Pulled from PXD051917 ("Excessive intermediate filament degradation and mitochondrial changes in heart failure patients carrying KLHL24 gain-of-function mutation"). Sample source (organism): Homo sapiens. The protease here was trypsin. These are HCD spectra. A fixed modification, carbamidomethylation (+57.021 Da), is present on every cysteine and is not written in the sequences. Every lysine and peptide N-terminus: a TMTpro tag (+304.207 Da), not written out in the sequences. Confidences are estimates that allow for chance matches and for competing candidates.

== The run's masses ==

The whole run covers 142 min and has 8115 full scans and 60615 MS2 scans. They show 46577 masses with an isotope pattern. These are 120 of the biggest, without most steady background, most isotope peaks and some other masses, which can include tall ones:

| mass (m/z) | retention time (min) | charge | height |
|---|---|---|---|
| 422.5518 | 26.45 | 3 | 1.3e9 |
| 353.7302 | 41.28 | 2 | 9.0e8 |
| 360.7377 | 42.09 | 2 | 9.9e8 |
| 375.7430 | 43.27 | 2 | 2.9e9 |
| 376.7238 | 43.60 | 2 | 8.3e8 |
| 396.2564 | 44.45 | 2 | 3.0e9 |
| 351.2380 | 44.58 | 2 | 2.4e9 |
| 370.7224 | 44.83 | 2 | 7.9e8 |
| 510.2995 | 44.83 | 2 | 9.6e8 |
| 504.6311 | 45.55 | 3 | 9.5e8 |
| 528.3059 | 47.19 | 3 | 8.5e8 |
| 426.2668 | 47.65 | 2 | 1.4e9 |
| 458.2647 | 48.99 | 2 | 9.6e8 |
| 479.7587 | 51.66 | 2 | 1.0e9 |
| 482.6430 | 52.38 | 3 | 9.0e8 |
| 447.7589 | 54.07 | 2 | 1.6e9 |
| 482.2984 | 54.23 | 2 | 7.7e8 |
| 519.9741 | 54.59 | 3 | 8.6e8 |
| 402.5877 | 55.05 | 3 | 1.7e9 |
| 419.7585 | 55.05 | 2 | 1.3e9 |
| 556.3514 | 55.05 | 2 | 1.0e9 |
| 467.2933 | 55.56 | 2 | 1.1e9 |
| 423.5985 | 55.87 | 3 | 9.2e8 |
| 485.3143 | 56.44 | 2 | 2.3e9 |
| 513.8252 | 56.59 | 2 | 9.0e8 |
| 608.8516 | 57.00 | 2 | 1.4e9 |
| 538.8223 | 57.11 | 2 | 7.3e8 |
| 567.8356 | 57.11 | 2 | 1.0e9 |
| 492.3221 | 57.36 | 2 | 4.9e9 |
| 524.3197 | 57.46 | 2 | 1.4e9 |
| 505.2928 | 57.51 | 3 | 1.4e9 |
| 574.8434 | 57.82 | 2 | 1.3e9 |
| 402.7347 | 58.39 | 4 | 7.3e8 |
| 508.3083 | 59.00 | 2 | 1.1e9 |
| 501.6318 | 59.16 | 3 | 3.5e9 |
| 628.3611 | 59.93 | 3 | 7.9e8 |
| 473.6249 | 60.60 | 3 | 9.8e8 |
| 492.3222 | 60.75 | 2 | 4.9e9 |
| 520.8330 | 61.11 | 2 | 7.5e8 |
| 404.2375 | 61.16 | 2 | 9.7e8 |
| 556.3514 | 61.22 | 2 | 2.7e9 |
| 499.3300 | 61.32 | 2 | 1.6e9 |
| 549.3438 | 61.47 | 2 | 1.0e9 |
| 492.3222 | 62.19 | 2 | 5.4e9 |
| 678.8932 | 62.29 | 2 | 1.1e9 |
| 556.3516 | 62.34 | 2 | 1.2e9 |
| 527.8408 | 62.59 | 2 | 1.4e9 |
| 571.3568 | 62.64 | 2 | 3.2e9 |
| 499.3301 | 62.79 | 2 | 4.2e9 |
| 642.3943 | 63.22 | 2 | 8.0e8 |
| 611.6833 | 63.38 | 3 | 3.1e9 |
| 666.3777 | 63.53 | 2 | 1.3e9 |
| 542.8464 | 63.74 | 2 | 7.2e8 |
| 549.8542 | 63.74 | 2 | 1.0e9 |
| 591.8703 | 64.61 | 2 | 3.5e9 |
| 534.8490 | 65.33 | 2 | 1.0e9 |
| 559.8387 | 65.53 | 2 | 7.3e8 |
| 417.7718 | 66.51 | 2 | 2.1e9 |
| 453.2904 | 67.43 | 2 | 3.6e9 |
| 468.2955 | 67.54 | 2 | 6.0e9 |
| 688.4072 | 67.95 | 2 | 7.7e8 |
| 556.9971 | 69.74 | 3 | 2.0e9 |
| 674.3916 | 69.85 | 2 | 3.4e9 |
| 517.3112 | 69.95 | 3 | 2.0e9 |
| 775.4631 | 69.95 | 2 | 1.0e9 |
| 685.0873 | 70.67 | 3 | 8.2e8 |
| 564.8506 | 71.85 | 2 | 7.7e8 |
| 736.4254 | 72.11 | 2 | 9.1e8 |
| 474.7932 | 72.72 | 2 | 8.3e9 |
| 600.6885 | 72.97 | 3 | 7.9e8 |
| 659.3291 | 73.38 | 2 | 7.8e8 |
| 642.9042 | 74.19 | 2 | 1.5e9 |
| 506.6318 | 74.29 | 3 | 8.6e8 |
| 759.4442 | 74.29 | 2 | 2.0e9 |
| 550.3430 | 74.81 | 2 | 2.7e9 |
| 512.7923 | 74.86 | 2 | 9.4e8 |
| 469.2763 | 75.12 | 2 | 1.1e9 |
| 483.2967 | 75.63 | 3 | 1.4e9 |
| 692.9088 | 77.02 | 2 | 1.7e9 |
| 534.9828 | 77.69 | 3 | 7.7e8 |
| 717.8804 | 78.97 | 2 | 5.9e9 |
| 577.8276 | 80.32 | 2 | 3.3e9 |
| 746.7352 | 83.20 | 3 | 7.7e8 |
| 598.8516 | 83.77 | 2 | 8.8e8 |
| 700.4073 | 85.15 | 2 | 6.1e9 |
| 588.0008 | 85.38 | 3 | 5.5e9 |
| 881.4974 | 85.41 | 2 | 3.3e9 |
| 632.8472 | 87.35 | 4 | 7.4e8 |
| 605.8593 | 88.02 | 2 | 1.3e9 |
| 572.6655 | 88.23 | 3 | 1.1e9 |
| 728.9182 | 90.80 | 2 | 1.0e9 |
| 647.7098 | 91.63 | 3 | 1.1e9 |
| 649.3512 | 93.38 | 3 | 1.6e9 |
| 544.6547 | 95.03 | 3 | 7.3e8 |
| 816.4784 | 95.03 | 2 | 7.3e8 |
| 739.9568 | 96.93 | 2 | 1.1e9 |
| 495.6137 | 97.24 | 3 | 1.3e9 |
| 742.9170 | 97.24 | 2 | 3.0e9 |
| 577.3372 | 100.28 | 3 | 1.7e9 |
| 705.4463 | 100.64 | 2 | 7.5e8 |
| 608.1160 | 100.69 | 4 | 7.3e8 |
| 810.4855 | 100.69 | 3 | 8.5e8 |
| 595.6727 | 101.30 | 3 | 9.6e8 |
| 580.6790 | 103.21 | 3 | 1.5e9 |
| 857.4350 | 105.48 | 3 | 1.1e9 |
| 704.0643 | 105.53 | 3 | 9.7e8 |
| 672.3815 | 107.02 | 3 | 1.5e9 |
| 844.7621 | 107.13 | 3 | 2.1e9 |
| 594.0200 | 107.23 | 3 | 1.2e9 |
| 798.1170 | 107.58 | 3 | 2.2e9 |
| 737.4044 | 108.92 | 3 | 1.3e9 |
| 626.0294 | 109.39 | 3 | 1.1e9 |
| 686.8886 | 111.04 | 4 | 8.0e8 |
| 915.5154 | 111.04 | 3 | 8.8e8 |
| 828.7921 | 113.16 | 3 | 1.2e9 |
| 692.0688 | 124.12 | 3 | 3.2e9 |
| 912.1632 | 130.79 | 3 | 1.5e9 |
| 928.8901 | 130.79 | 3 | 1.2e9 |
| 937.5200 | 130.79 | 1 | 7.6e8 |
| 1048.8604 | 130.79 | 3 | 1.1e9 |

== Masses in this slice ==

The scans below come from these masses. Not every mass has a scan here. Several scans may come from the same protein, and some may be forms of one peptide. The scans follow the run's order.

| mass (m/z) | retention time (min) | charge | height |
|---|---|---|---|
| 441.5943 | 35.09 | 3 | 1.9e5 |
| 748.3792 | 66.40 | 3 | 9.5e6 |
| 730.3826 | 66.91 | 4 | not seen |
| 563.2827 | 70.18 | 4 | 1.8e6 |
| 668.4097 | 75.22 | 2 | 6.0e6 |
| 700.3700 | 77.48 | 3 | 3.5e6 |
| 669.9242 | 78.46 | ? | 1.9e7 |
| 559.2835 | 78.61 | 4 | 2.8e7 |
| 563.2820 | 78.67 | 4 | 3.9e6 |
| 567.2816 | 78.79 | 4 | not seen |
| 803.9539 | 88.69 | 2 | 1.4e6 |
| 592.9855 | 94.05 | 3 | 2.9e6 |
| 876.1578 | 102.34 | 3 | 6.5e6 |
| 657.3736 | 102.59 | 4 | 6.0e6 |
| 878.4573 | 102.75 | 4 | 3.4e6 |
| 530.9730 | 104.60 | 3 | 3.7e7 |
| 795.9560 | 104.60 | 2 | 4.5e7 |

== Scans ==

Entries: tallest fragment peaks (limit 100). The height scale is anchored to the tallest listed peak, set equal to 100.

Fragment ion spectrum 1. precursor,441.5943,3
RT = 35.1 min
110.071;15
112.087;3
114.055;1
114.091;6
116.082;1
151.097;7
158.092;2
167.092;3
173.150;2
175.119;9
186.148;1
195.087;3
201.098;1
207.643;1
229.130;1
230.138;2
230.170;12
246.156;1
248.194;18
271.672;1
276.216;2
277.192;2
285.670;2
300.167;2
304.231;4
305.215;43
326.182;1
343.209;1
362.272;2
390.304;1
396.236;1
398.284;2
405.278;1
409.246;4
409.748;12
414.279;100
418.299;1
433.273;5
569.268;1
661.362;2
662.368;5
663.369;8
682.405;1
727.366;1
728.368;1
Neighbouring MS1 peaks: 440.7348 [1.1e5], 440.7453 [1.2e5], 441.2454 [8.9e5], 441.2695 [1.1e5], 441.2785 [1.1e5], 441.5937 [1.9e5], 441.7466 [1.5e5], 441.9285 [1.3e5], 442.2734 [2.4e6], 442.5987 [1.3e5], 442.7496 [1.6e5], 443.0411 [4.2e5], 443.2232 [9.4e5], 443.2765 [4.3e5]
ID: QHASSGK
How sure: 40%
Alternatives: none of these (60%)
From: Protein MON2 homolog (MON2, Q7Z3U7), if the peptide is right
Assignments: 682.405 (y4), 433.273 (b1), 285.670 (b2++), 246.156 (y2-NH3++), 405.278 (a1), 110.071 (Imm-H), 305.215 (cleaved tag)

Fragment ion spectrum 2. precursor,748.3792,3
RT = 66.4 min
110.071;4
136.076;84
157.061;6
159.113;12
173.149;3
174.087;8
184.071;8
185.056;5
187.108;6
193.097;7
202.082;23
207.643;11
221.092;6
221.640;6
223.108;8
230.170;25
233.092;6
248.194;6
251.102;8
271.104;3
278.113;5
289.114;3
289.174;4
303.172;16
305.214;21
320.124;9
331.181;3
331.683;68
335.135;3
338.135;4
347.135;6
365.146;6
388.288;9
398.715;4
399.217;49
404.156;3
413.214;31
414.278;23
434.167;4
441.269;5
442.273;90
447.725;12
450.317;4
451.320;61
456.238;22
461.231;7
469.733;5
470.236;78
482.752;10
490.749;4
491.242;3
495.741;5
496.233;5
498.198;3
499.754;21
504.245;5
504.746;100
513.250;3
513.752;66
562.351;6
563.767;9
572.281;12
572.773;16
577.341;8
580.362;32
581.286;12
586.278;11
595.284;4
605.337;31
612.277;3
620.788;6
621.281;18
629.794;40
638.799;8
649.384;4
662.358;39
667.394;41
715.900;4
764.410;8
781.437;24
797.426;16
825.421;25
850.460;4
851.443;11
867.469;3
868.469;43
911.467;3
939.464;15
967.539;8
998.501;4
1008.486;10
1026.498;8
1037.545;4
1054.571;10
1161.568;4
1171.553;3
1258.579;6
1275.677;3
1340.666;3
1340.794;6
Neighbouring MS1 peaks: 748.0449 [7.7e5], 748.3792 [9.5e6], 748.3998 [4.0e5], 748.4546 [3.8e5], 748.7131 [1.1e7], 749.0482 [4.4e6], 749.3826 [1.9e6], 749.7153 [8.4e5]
ID: HYGYNSYSVSNSEK
How sure: 99%
From: Cathepsin B (CTSB, P07858)
Assignments: 451.320 (y1), 580.362 (y2), 667.394 (y3), 781.437 (y4), 868.469 (y5), 967.539 (y6), 1054.571 (y7), 442.273 (b1), 221.640 (b1++), 605.337 (b2), 303.172 (b2++), 662.358 (b3), 331.683 (b3++), 825.421 (b4), 413.214 (b4++), 939.464 (b5), 470.236 (b5++), 1026.498 (b6), 513.752 (b6++), 595.284 (b7++), 638.799 (b8++), 562.351 (y2-H2O), 649.384 (y3-H2O), 764.410 (y4-NH3), 850.460 (y5-H2O), 851.443 (y5-NH3), 1037.545 (y7-NH3), 461.231 (b5-H2O++), 1008.486 (b6-H2O), 504.746 (b6-H2O++), 1171.553 (b7-H2O), 586.278 (b7-H2O++), 1258.579 (b8-H2O), 629.794 (b8-H2O++), 414.278 (a1), 577.341 (a2), 797.426 (a4), 911.467 (a5), 998.501 (a6), 159.113 (int SV-CO), 174.087 (int NS-CO), 184.071 (int NS-H2O), 187.108 (int SV), 193.097 (int YG-CO), 202.082 (int NS), 221.092 (int YG), 223.108 (int SY-CO), 233.092 (int SY-H2O), 251.102 (int SY), 271.104 (int SNS-H2O), 278.113 (int YN), 289.114 (int SNS), 320.124 (int SYS-H2O), 335.135 (int GYN), 338.135 (int SYS), 347.135 (int YNS-H2O), 365.146 (int YNS), 498.198 (int YGYN), 110.071 (Imm-H), 136.076 (Imm-Y), 305.214 (cleaved tag)

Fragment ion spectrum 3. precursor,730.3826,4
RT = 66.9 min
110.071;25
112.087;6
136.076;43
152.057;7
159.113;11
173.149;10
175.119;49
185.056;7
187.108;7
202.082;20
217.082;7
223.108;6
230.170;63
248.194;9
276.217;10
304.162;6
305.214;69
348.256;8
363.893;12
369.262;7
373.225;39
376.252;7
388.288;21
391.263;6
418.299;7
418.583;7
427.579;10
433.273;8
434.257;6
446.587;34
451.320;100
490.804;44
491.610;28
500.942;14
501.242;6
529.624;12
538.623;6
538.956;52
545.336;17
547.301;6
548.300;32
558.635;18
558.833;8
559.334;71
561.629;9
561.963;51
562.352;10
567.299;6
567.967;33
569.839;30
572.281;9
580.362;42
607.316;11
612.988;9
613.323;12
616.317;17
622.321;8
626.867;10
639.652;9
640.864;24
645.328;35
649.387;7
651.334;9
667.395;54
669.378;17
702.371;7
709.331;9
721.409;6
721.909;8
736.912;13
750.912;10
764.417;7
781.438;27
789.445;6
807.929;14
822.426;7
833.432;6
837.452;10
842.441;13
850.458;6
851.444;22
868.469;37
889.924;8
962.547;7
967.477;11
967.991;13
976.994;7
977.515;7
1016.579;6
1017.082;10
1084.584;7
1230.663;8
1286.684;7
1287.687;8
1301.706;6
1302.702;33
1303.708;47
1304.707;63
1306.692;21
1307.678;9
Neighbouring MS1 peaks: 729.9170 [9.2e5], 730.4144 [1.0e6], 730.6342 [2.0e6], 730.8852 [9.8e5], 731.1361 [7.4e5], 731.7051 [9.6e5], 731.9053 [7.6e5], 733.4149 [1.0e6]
Compared with scan 2, the neutral mass is about 675.39 Da heavier. Recurring here: scan 2's y1, y2, y3, y4 and y5. Moved by the same mass, divided by the ion's charge: scan 2's b1++ to 559.334 (b4++ here), b2++ to 640.864 (b5++ here), b3++ to 669.378 (b6++ here), b4++ to 750.912 (b7++ here), b5++ to 807.929 (b8++ here).
ID: QDKHYGYNSYSVSNSEK
How sure: 99%
From: Cathepsin B (CTSB, P07858)
Assignments: 451.320 (y1), 580.362 (y2), 667.395 (y3), 781.438 (y4), 868.469 (y5), 433.273 (b1), 548.300 (b2), 490.804 (b3++), 559.334 (b4++), 373.225 (b4+++), 640.864 (b5++), 427.579 (b5+++), 669.378 (b6++), 446.587 (b6+++), 750.912 (b7++), 500.942 (b7+++), 807.929 (b8++), 538.956 (b8+++), 851.444 (b9++), 567.967 (b9+++), 622.321 (b10+++), 651.334 (b11+++), 562.352 (y2-H2O), 649.387 (y3-H2O), 764.417 (y4-NH3), 850.458 (y5-H2O), 842.441 (b9-H2O++), 159.113 (int SV-CO), 187.108 (int SV), 202.082 (int NS), 217.082 (int SE), 110.071 (Imm-H), 136.076 (Imm-Y), 305.214 (cleaved tag)

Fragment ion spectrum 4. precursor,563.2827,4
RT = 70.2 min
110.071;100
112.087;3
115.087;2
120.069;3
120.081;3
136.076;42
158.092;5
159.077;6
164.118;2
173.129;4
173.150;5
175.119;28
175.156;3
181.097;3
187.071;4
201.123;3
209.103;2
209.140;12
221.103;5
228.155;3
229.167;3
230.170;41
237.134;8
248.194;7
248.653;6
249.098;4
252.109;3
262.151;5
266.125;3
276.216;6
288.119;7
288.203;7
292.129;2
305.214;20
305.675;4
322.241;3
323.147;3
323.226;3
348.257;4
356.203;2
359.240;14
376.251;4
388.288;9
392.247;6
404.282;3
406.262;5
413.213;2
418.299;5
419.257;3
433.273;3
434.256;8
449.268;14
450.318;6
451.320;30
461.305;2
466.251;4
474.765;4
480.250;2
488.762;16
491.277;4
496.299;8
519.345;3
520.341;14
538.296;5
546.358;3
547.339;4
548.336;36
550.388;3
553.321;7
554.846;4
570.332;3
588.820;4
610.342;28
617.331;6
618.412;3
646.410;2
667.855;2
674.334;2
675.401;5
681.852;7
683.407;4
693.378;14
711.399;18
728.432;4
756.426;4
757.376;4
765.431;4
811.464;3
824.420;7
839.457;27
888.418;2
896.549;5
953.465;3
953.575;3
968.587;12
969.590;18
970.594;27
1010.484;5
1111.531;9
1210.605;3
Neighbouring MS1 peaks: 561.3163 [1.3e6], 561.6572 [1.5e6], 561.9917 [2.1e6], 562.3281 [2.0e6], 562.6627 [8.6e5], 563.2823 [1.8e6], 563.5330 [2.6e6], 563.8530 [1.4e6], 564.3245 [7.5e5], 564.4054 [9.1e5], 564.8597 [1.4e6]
ID: SGVYQHVTGEMM[Oxidation]GGHAIR
How sure: 90%
Alternatives: SGVYQHVTGEM[Oxidation]MGGHAIR (5%)
Positional isomers that this scan does not fully resolve.
From: Cathepsin B (CTSB, P07858)
Assignments (top candidate): 175.119 (y1), 288.203 (y2), 359.240 (y3), 496.299 (y4), 248.653 (y4++), 553.321 (y5), 610.342 (y6), 305.675 (y6++), 757.376 (y7), 888.418 (y8), 392.247 (b1), 449.268 (b2), 548.336 (b3), 711.399 (b4), 839.457 (b5), 488.762 (b6++), 538.296 (b7++), 588.820 (b8++), 617.331 (b9++), 681.852 (b10++), 158.092 (y1-NH3), 693.378 (y7-CH4SO), 824.420 (y8-CH4SO), 953.465 (y9-CH4SO), 1010.484 (y10-CH4SO), 1111.531 (y11-CH4SO), 1210.605 (y12-CH4SO), 480.250 (b6-NH3++), 520.341 (a3), 683.407 (a4), 811.464 (a5), 159.077 (int TG), 173.129 (int VT-CO), 187.071 (int GE), 201.123 (int VT), 209.103 (int HA), 209.140 (int HV-CO), 237.134 (int HV), 252.109 (int GGH), 266.125 (int QH), 288.119 (int TGE), 292.129 (int YQ), 323.147 (int GGHA), 110.071 (Imm-H), 112.087 (Imm-R-NH3), 136.076 (Imm-Y), 305.214 (cleaved tag)

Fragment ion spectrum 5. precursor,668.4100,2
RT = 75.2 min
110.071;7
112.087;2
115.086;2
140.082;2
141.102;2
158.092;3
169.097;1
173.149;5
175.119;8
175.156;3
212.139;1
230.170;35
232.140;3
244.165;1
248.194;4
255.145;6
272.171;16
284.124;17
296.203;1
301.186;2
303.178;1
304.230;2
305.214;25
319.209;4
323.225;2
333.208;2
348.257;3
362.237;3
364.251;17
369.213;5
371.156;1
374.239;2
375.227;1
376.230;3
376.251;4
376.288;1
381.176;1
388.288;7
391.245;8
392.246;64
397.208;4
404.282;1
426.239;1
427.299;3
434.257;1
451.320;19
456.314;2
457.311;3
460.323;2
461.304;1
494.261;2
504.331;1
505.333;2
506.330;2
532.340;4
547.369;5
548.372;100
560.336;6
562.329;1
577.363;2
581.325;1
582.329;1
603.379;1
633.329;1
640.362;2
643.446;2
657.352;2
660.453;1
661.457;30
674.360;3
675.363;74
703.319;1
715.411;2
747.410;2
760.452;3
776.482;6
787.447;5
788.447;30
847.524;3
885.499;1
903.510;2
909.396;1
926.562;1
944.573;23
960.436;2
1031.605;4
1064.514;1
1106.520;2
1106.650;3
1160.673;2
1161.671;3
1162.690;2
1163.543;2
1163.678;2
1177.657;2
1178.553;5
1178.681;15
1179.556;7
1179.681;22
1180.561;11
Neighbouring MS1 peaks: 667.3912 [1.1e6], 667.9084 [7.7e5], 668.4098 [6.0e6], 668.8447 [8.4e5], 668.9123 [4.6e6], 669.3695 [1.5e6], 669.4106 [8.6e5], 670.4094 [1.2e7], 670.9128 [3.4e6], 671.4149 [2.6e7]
ID: unknown

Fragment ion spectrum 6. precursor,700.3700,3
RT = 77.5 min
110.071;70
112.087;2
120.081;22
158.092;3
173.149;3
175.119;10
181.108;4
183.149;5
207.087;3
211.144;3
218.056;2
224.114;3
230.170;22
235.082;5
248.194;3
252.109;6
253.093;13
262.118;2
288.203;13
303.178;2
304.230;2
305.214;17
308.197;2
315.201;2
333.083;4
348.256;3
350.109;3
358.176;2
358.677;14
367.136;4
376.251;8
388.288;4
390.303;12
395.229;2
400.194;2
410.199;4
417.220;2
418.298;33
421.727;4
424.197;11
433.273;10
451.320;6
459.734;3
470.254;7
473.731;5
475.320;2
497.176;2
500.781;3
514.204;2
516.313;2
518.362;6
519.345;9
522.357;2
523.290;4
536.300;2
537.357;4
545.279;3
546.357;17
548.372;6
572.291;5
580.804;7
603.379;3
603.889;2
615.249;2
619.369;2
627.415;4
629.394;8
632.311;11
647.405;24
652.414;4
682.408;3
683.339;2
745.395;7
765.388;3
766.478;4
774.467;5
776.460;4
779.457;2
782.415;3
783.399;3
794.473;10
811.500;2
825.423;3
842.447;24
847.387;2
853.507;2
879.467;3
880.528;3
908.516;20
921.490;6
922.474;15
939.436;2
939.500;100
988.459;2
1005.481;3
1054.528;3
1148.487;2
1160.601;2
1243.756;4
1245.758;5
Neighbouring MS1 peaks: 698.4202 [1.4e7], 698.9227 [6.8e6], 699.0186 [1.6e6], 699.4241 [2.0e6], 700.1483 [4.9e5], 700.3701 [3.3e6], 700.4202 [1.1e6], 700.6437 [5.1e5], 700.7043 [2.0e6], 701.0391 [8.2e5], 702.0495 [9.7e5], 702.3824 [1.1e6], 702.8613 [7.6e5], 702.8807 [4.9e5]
ID: AGLTFNHDPPLSQNQR
How sure: 99%
From: Protein MON2 homolog (MON2, Q7Z3U7)
Assignments: 175.119 (y1), 303.178 (y2), 417.220 (y3), 545.279 (y4), 632.311 (y5), 745.395 (y6), 842.447 (y7), 421.727 (y7++), 939.500 (y8), 470.254 (y8++), 1054.528 (y9), 376.251 (b1), 433.273 (b2), 546.357 (b3), 647.405 (b4), 794.473 (b5), 908.516 (b6), 523.290 (b7++), 1160.601 (b8), 580.804 (b8++), 158.092 (y1-NH3), 400.194 (y3-NH3), 825.423 (y7-NH3), 921.490 (y8-H2O), 922.474 (y8-NH3), 629.394 (b4-H2O), 776.460 (b5-H2O), 572.291 (b8-NH3++), 348.256 (a1), 518.362 (a3), 766.478 (a5), 183.149 (int PL-CO), 211.144 (int PL), 224.114 (int NH-CO), 252.109 (int NH), 253.093 (int HD), 262.118 (int FN), 308.197 (int PPL), 367.136 (int NHD), 395.229 (int PPLS), 514.204 (int FNHD), 110.071 (Imm-H), 112.087 (Imm-R-NH3), 120.081 (Imm-F), 305.214 (cleaved tag)

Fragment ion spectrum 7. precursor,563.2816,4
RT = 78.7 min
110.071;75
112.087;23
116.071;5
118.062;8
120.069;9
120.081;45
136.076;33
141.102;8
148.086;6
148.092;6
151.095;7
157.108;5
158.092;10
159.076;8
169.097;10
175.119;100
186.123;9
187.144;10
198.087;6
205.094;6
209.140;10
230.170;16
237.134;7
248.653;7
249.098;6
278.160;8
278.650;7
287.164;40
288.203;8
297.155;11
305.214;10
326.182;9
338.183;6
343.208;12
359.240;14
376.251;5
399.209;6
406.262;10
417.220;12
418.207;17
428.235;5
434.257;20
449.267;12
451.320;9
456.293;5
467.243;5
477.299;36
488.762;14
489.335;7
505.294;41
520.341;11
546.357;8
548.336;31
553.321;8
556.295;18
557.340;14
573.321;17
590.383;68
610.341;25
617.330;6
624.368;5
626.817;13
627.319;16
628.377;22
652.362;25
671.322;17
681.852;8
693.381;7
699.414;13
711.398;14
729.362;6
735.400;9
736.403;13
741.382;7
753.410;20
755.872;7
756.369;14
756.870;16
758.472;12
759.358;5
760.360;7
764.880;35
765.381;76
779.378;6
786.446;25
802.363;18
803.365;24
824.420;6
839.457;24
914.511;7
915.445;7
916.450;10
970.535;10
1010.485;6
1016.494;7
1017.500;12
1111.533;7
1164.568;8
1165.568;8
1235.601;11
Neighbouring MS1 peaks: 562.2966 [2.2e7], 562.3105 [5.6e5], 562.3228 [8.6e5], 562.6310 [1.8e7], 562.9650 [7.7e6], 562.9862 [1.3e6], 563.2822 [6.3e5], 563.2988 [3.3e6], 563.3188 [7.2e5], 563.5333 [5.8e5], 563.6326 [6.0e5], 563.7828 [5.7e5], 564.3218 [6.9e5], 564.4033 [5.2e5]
Same precursor as scan 4, but 8 min later. A modification may sit on another residue here, which would move the fragments between the two sites. Shared peaks include that scan's b9++, b10++, y1, y2, y3, y4++, y5 and y6.
ID: SGVYQHVTGEM[Oxidation]MGGHAIR
How sure: 95%
Alternatives: SGVYQHVTGEMM[Oxidation]GGHAIR (5%)
Positional isomers that this scan does not fully resolve.
From: Cathepsin B (CTSB, P07858)
Assignments (top candidate): 175.119 (y1), 288.203 (y2), 359.240 (y3), 248.653 (y4++), 553.321 (y5), 610.341 (y6), 741.382 (y7), 449.267 (b2), 548.336 (b3), 711.398 (b4), 839.457 (b5), 488.762 (b6++), 617.330 (b9++), 681.852 (b10++), 157.108 (y1-H2O), 158.092 (y1-NH3), 824.420 (y8-CH4SO), 1010.485 (y10-CH4SO), 1111.533 (y11-CH4SO), 520.341 (a3), 338.183 (int HVT), 110.071 (Imm-H), 112.087 (Imm-R-NH3), 136.076 (Imm-Y), 305.214 (cleaved tag)

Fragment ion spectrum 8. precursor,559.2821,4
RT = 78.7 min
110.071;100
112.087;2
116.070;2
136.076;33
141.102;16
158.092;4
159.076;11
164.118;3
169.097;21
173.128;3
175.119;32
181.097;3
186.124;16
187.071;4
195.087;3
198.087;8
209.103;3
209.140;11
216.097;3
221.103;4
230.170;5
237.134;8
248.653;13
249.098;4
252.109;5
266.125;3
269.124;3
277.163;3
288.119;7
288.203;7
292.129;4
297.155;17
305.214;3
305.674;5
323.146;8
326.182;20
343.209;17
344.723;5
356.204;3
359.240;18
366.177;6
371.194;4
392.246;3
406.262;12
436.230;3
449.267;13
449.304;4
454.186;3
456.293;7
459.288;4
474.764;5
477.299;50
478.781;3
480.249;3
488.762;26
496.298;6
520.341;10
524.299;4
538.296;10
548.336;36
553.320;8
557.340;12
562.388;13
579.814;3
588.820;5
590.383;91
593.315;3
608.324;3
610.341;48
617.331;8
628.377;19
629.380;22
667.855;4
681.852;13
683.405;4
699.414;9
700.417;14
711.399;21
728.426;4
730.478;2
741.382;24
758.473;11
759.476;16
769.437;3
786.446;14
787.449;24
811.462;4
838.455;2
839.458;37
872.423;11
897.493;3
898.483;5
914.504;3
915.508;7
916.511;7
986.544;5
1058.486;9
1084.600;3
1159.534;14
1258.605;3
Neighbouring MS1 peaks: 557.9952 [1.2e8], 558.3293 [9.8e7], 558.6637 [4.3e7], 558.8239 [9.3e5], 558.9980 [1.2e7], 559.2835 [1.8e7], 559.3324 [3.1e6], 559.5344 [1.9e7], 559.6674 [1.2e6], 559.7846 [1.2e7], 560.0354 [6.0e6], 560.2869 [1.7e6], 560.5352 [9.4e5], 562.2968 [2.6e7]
Relative to scan 7, the neutral mass is about 16.00 Da lighter. The peaks in common include scan 7's b10++, y1, y2, y3, y4++, y5, y6 and y7.
ID: SGVYQHVTGEMMGGHAIR
How sure: 99%
From: Cathepsin B (CTSB, P07858)
Assignments: 175.119 (y1), 288.203 (y2), 359.240 (y3), 496.298 (y4), 248.653 (y4++), 553.320 (y5), 277.163 (y5++), 610.341 (y6), 305.674 (y6++), 741.382 (y7), 371.194 (y7++), 872.423 (y8), 1058.486 (y10), 1159.534 (y11), 1258.605 (y12), 392.246 (b1), 449.267 (b2), 548.336 (b3), 711.399 (b4), 839.458 (b5), 488.762 (b6++), 538.296 (b7++), 588.820 (b8++), 617.331 (b9++), 681.852 (b10++), 158.092 (y1-NH3), 593.315 (y6-NH3), 480.249 (b6-NH3++), 579.814 (b8-H2O++), 608.324 (b9-H2O++), 520.341 (a3), 683.405 (a4), 811.462 (a5), 159.076 (int TG), 187.071 (int GE), 195.087 (int GH), 209.103 (int HA), 209.140 (int HV-CO), 237.134 (int HV), 252.109 (int GGH), 266.125 (int QH), 288.119 (int TGE), 292.129 (int YQ), 323.146 (int GGHA), 110.071 (Imm-H), 112.087 (Imm-R-NH3), 136.076 (Imm-Y), 305.214 (cleaved tag)

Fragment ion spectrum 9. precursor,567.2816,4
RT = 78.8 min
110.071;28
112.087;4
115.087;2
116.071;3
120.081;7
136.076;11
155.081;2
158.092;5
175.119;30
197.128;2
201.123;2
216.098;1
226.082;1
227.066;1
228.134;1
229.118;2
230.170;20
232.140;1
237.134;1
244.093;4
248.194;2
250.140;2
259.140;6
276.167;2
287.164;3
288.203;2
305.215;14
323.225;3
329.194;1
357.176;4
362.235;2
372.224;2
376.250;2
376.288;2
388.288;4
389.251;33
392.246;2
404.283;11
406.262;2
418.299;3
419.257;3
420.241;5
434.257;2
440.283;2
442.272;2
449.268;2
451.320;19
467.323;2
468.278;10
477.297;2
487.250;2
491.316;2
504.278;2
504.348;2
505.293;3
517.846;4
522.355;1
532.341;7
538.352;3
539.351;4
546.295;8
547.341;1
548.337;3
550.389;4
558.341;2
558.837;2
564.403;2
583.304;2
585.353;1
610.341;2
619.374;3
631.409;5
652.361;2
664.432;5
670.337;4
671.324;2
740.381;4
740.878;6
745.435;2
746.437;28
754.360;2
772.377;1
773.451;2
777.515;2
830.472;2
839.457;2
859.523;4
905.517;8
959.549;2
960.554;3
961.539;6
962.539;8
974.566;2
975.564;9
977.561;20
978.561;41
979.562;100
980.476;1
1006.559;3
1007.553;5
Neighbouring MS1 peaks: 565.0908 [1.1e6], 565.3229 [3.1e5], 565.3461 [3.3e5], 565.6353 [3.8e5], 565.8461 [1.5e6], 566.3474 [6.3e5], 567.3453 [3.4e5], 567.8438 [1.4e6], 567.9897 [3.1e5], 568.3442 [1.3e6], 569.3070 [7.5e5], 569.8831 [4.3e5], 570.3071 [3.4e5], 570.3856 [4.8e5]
Against scan 4, the neutral mass is about 16.00 Da heavier. The peaks in common include scan 4's b1, b2, b3, b5, y1, y2 and y6.
ID: SGVYQHVTGEM[Oxidation]M[Oxidation]GGHAIR
How sure: 90%
From: Cathepsin B (CTSB, P07858)
Assignments: 175.119 (y1), 288.203 (y2), 610.341 (y6), 392.246 (b1), 449.268 (b2), 548.337 (b3), 839.457 (b5), 158.092 (y1-NH3), 110.071 (Imm-H), 112.087 (Imm-R-NH3), 136.076 (Imm-Y), 305.215 (cleaved tag)
Probably mixed in: GGLVDITR, 2+, precursor 567.84. Ions: 276.167 (y2), 389.251 (y3), 419.257 (b2), 504.278 (y4), 532.341 (b3), 631.409 (b4), 746.437 (b5), 773.451 (y7), 859.523 (b6)

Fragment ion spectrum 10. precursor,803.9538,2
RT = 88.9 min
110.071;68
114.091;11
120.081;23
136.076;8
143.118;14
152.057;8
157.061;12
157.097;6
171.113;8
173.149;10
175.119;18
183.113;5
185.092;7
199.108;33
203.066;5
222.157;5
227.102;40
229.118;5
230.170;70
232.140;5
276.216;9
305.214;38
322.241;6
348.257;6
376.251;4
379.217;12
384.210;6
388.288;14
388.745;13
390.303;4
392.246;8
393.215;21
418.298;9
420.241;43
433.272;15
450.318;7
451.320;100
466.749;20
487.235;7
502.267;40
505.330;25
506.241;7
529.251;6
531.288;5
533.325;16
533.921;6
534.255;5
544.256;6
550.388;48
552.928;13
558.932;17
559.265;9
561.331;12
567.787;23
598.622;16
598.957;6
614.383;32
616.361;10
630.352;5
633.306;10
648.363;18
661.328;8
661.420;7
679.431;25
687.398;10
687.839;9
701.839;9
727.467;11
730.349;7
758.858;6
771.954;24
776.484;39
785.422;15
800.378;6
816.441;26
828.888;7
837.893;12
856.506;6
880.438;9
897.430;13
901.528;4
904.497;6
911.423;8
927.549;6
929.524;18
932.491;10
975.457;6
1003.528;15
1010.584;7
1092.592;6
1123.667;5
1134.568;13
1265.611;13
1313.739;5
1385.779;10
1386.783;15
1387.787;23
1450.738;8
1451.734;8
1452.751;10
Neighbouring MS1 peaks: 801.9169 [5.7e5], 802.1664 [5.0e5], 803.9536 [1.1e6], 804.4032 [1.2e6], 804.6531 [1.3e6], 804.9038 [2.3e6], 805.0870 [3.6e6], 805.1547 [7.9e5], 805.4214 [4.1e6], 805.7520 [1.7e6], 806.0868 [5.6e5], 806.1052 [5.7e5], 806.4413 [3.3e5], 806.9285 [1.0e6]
ID: DIM[Oxidation]AEIYK
How sure: 99%
From: Cathepsin B (CTSB, P07858)
Assignments: 451.320 (y1), 614.383 (y2), 727.467 (y3), 856.506 (y4), 927.549 (y5), 420.241 (b1), 533.325 (b2), 880.438 (b5), 1010.584 (y6-CH4SO), 1123.667 (y7-CH4SO), 616.361 (b3-CH4SO), 687.398 (b4-CH4SO), 816.441 (b5-CH4SO), 929.524 (b6-CH4SO), 1092.592 (b7-CH4SO), 392.246 (a1), 505.330 (a2), 771.954 (precursor-CH4SO++), 136.076 (Imm-Y), 305.214 (cleaved tag)

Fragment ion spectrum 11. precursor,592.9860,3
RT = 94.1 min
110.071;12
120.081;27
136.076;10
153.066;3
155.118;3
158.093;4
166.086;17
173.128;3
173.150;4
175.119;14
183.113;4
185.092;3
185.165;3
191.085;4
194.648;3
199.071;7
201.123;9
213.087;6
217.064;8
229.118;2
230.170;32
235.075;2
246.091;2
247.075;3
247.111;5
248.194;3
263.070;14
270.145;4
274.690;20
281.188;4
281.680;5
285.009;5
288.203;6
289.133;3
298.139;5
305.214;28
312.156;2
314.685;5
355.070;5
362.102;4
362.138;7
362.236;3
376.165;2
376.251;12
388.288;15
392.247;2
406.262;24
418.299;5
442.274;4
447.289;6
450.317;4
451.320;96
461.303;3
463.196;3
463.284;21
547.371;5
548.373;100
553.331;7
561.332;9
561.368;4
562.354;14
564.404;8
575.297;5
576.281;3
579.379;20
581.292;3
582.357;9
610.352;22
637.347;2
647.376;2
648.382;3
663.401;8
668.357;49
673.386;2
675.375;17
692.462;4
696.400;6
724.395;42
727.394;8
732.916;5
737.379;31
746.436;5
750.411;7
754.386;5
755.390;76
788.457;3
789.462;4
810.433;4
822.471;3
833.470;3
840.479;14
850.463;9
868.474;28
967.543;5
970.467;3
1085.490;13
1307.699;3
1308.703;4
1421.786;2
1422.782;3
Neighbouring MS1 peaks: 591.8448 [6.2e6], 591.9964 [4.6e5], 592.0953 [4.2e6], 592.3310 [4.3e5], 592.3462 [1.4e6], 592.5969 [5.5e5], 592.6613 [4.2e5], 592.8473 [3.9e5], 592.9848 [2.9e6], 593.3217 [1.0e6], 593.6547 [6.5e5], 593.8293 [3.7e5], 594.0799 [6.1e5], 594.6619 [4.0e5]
ID: TGFNMDDLQK
How sure: 99%
From: Protein MON2 homolog (MON2, Q7Z3U7)
Assignments: 451.320 (y1), 579.379 (y2), 692.462 (y3), 406.262 (b1), 463.284 (b2), 610.352 (b3), 724.395 (b4), 970.467 (b6), 1085.490 (b7), 561.368 (y2-H2O), 562.354 (y2-NH3), 281.680 (y2-NH3++), 575.297 (y7-H2O++), 582.357 (a3), 696.400 (a4), 362.102 (int MDD), 120.081 (Imm-F), 305.214 (cleaved tag)

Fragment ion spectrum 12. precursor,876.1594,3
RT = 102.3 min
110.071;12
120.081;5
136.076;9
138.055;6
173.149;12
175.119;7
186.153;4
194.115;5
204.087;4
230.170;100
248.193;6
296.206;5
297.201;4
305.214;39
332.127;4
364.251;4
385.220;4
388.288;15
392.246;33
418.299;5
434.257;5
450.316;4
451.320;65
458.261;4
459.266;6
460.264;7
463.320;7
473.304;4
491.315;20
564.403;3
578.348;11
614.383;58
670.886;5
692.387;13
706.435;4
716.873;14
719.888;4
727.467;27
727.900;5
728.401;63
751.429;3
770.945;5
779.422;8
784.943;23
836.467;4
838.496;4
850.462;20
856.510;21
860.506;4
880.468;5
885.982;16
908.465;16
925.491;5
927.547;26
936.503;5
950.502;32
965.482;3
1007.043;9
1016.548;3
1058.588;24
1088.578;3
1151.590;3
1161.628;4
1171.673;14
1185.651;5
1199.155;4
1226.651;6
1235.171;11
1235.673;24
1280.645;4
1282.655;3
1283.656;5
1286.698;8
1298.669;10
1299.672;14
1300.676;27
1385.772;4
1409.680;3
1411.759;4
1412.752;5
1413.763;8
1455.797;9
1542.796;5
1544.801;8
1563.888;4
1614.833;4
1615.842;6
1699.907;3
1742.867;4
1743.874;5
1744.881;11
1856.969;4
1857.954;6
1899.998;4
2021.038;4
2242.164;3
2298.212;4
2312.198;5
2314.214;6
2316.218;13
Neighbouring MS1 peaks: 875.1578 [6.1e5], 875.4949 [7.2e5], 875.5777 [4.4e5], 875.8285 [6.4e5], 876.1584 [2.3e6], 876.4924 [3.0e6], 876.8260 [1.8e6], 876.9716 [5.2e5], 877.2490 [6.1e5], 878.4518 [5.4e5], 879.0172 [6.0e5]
Relative to scan 10, the neutral mass is about 1019.56 Da heavier. Recurring here: scan 10's y1, y2, y3, y4 and y5. Shifted by that mass: that scan's b5 to 1899.998 (b12 here).
ID: SVSNSEKDIMAEIYK
How sure: 99%
From: Cathepsin B (CTSB, P07858)
Assignments: 451.320 (y1), 614.383 (y2), 727.467 (y3), 856.510 (y4), 927.547 (y5), 1058.588 (y6), 1171.673 (y7), 1286.698 (y8), 392.246 (b1), 491.315 (b2), 578.348 (b3), 692.387 (b4), 779.422 (b5), 908.465 (b6), 670.886 (b7++), 1455.797 (b8), 728.401 (b8++), 784.943 (b9++), 1699.907 (b10), 850.462 (b10++), 885.982 (b11++), 1899.998 (b12), 950.502 (b12++), 1007.043 (b13++), 1088.578 (b14++), 838.496 (y4-H2O), 1016.548 (y12-NH3++), 473.304 (b2-H2O), 719.888 (b8-NH3++), 364.251 (a1), 463.320 (a2), 751.429 (a5), 880.468 (a6), 332.127 (int MAE), 136.076 (Imm-Y), 305.214 (cleaved tag)

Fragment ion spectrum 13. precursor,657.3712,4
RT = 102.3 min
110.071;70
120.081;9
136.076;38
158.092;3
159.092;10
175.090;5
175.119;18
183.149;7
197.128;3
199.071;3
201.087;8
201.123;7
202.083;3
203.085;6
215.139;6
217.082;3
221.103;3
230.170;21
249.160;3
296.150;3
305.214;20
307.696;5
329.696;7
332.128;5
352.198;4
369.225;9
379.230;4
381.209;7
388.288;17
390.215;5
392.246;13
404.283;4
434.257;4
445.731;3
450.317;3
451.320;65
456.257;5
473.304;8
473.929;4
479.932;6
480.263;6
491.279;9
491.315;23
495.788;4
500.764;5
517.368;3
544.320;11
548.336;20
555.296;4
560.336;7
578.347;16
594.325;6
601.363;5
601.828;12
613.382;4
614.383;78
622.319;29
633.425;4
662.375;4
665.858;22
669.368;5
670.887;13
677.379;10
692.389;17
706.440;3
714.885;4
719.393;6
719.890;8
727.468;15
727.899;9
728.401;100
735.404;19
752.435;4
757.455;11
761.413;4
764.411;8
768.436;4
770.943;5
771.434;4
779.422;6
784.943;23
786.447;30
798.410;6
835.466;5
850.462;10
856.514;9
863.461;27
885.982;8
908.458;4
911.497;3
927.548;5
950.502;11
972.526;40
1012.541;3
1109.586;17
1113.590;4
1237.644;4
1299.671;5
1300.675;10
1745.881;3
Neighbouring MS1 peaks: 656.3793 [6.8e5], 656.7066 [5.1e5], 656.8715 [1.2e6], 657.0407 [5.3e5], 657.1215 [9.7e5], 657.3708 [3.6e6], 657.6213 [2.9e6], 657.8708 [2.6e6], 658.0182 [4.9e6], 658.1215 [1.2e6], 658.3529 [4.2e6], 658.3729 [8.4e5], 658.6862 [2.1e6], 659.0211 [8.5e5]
Same neutral mass as scan 12, at another charge and at about the same time. The peaks in common include scan 12's b10++, b11++, b12++, y1, y2, y3, y4 and y5.
ID: SVSNSEKDIMAEIYK
How sure: 99%
From: Cathepsin B (CTSB, P07858)
Assignments: 451.320 (y1), 614.383 (y2), 307.696 (y2++), 727.468 (y3), 856.514 (y4), 927.548 (y5), 392.246 (b1), 491.315 (b2), 578.347 (b3), 692.389 (b4), 779.422 (b5), 908.458 (b6), 670.887 (b7++), 728.401 (b8++), 784.943 (b9++), 850.462 (b10++), 885.982 (b11++), 950.502 (b12++), 473.304 (b2-H2O), 560.336 (b3-H2O), 761.413 (b5-H2O), 662.375 (b7-NH3++), 719.393 (b8-H2O++), 719.890 (b8-NH3++), 175.090 (int MA-CO), 199.071 (int SE-H2O), 201.087 (int AE), 202.083 (int SN), 203.085 (int MA), 217.082 (int SE), 332.128 (int MAE), 548.336 (int KD), 677.379 (int EKD), 764.411 (int SEKD), 136.076 (Imm-Y), 305.214 (cleaved tag)

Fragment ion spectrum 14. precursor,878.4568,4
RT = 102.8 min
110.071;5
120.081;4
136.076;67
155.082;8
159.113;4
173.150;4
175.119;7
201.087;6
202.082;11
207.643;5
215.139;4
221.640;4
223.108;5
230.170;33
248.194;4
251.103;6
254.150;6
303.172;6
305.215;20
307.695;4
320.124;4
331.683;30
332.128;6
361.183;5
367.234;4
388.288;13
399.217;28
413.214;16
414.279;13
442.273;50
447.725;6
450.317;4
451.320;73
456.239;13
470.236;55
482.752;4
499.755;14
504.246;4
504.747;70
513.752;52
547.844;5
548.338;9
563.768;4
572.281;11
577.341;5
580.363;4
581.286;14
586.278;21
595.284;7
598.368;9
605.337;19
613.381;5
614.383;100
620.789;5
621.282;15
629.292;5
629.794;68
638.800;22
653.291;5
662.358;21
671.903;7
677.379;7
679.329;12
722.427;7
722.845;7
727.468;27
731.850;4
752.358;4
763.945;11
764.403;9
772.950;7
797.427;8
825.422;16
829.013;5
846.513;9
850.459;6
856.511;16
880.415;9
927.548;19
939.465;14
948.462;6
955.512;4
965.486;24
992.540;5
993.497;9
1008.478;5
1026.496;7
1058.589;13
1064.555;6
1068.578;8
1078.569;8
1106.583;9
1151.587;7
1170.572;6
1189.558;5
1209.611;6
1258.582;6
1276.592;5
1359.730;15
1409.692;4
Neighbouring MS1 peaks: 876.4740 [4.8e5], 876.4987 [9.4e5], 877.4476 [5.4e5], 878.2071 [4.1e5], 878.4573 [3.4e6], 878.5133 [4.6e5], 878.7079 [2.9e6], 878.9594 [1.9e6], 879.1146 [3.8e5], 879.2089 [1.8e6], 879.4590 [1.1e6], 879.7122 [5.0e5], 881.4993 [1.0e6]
Against scan 12, the neutral mass is about 884.34 Da heavier. Shared peaks include scan 12's y1, y2, y3, y4, y5 and y6. Shifted by that mass, divided by the ion's charge: scan 12's b1 to 1276.592 (b8 here), b8++ to 1170.572 (b15++ here).
ID: HYGYNSYSVSNSEKDIMAEIYK
How sure: 99%
From: Cathepsin B (CTSB, P07858)
Assignments: 451.320 (y1), 614.383 (y2), 307.695 (y2++), 727.468 (y3), 856.511 (y4), 927.548 (y5), 1058.589 (y6), 1068.578 (y13++), 442.273 (b1), 221.640 (b1++), 605.337 (b2), 303.172 (b2++), 662.358 (b3), 331.683 (b3++), 825.422 (b4), 413.214 (b4++), 939.465 (b5), 470.236 (b5++), 1026.496 (b6), 513.752 (b6++), 1189.558 (b7), 595.284 (b7++), 1276.592 (b8), 638.800 (b8++), 731.850 (b10++), 1170.572 (b15++), 1008.478 (b6-H2O), 504.747 (b6-H2O++), 586.278 (b7-H2O++), 1258.582 (b8-H2O), 629.794 (b8-H2O++), 679.329 (b9-H2O++), 722.845 (b10-H2O++), 414.279 (a1), 577.341 (a2), 797.427 (a4), 201.087 (int AE), 202.082 (int NS), 223.108 (int SY-CO), 251.103 (int SY), 332.128 (int MAE), 548.338 (int KD), 677.379 (int EKD), 110.071 (Imm-H), 136.076 (Imm-Y), 305.215 (cleaved tag)

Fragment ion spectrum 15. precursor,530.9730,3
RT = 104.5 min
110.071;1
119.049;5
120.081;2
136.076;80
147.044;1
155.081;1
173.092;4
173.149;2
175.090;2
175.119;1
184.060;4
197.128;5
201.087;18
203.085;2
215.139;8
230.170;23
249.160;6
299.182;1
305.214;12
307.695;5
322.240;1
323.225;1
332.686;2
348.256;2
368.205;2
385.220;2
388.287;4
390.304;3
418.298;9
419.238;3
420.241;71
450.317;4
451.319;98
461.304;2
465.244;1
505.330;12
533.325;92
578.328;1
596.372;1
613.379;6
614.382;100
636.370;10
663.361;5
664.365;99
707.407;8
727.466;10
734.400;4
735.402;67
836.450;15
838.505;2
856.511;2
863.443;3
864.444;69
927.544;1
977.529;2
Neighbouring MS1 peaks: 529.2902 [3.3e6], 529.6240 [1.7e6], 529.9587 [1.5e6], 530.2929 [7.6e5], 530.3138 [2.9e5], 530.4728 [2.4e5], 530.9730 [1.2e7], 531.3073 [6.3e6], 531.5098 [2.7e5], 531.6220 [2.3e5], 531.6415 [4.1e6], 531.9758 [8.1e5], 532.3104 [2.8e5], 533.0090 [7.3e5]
Relative to scan 10, this peptide measures about 16.00 Da lighter. The peaks in common include scan 10's b1, b2, y1, y2, y3, y4 and y5. Shifted by that mass: that scan's b5 to 864.444.
ID: DIMAEIYK
How sure: 99%
From: Cathepsin B (CTSB, P07858)
Assignments: 451.319 (y1), 614.382 (y2), 307.695 (y2++), 727.466 (y3), 856.511 (y4), 927.544 (y5), 420.241 (b1), 533.325 (b2), 664.365 (b3), 735.402 (b4), 864.444 (b5), 977.529 (b6), 596.372 (y2-H2O), 299.182 (y2-NH3++), 838.505 (y4-H2O), 505.330 (a2), 636.370 (a3), 707.407 (a4), 836.450 (a5), 173.092 (int AE-CO), 175.090 (int MA-CO), 201.087 (int AE), 203.085 (int MA), 136.076 (Imm-Y), 305.214 (cleaved tag)

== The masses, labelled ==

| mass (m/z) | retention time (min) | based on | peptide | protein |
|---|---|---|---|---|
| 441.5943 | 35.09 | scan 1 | QHASSGK (only a guess) | MON2, if the peptide is right |
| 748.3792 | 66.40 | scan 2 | HYGYNSYSVSNSEK | CTSB |
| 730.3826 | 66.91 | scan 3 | QDKHYGYNSYSVSNSEK | CTSB |
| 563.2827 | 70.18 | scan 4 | SGVYQHVTGEMM[Oxidation]GGHAIR (site uncertain) | CTSB |
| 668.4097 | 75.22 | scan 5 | no label | - |
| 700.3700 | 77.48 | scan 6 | AGLTFNHDPPLSQNQR | MON2 |
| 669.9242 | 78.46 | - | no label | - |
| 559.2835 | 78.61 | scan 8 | SGVYQHVTGEMMGGHAIR | CTSB |
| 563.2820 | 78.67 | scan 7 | SGVYQHVTGEM[Oxidation]MGGHAIR (site uncertain) | CTSB |
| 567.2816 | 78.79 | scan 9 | SGVYQHVTGEM[Oxidation]M[Oxidation]GGHAIR | CTSB |
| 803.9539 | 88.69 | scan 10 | DIM[Oxidation]AEIYK | CTSB |
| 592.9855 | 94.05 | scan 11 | TGFNMDDLQK | MON2 |
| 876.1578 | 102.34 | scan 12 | SVSNSEKDIMAEIYK | CTSB |
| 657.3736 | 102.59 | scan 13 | SVSNSEKDIMAEIYK | CTSB |
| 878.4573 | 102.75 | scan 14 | HYGYNSYSVSNSEKDIMAEIYK | CTSB |
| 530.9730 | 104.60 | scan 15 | DIMAEIYK | CTSB |
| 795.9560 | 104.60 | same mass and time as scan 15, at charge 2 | DIMAEIYK | CTSB |

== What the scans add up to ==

- Scans 2, 3, 4, 7, 8, 9, 10, 12, 13, 14 and 15: 6 peptides of Cathepsin B (CTSB, P07858). These scans cover residues 221-245 and 264-281 of its 339 residues.
- Scans 6 and 11: 2 peptides of Protein MON2 homolog (MON2, Q7Z3U7). These scans cover residues 845-860 and 1289-1298 of its 1717 residues. Scan 1 may belong here too.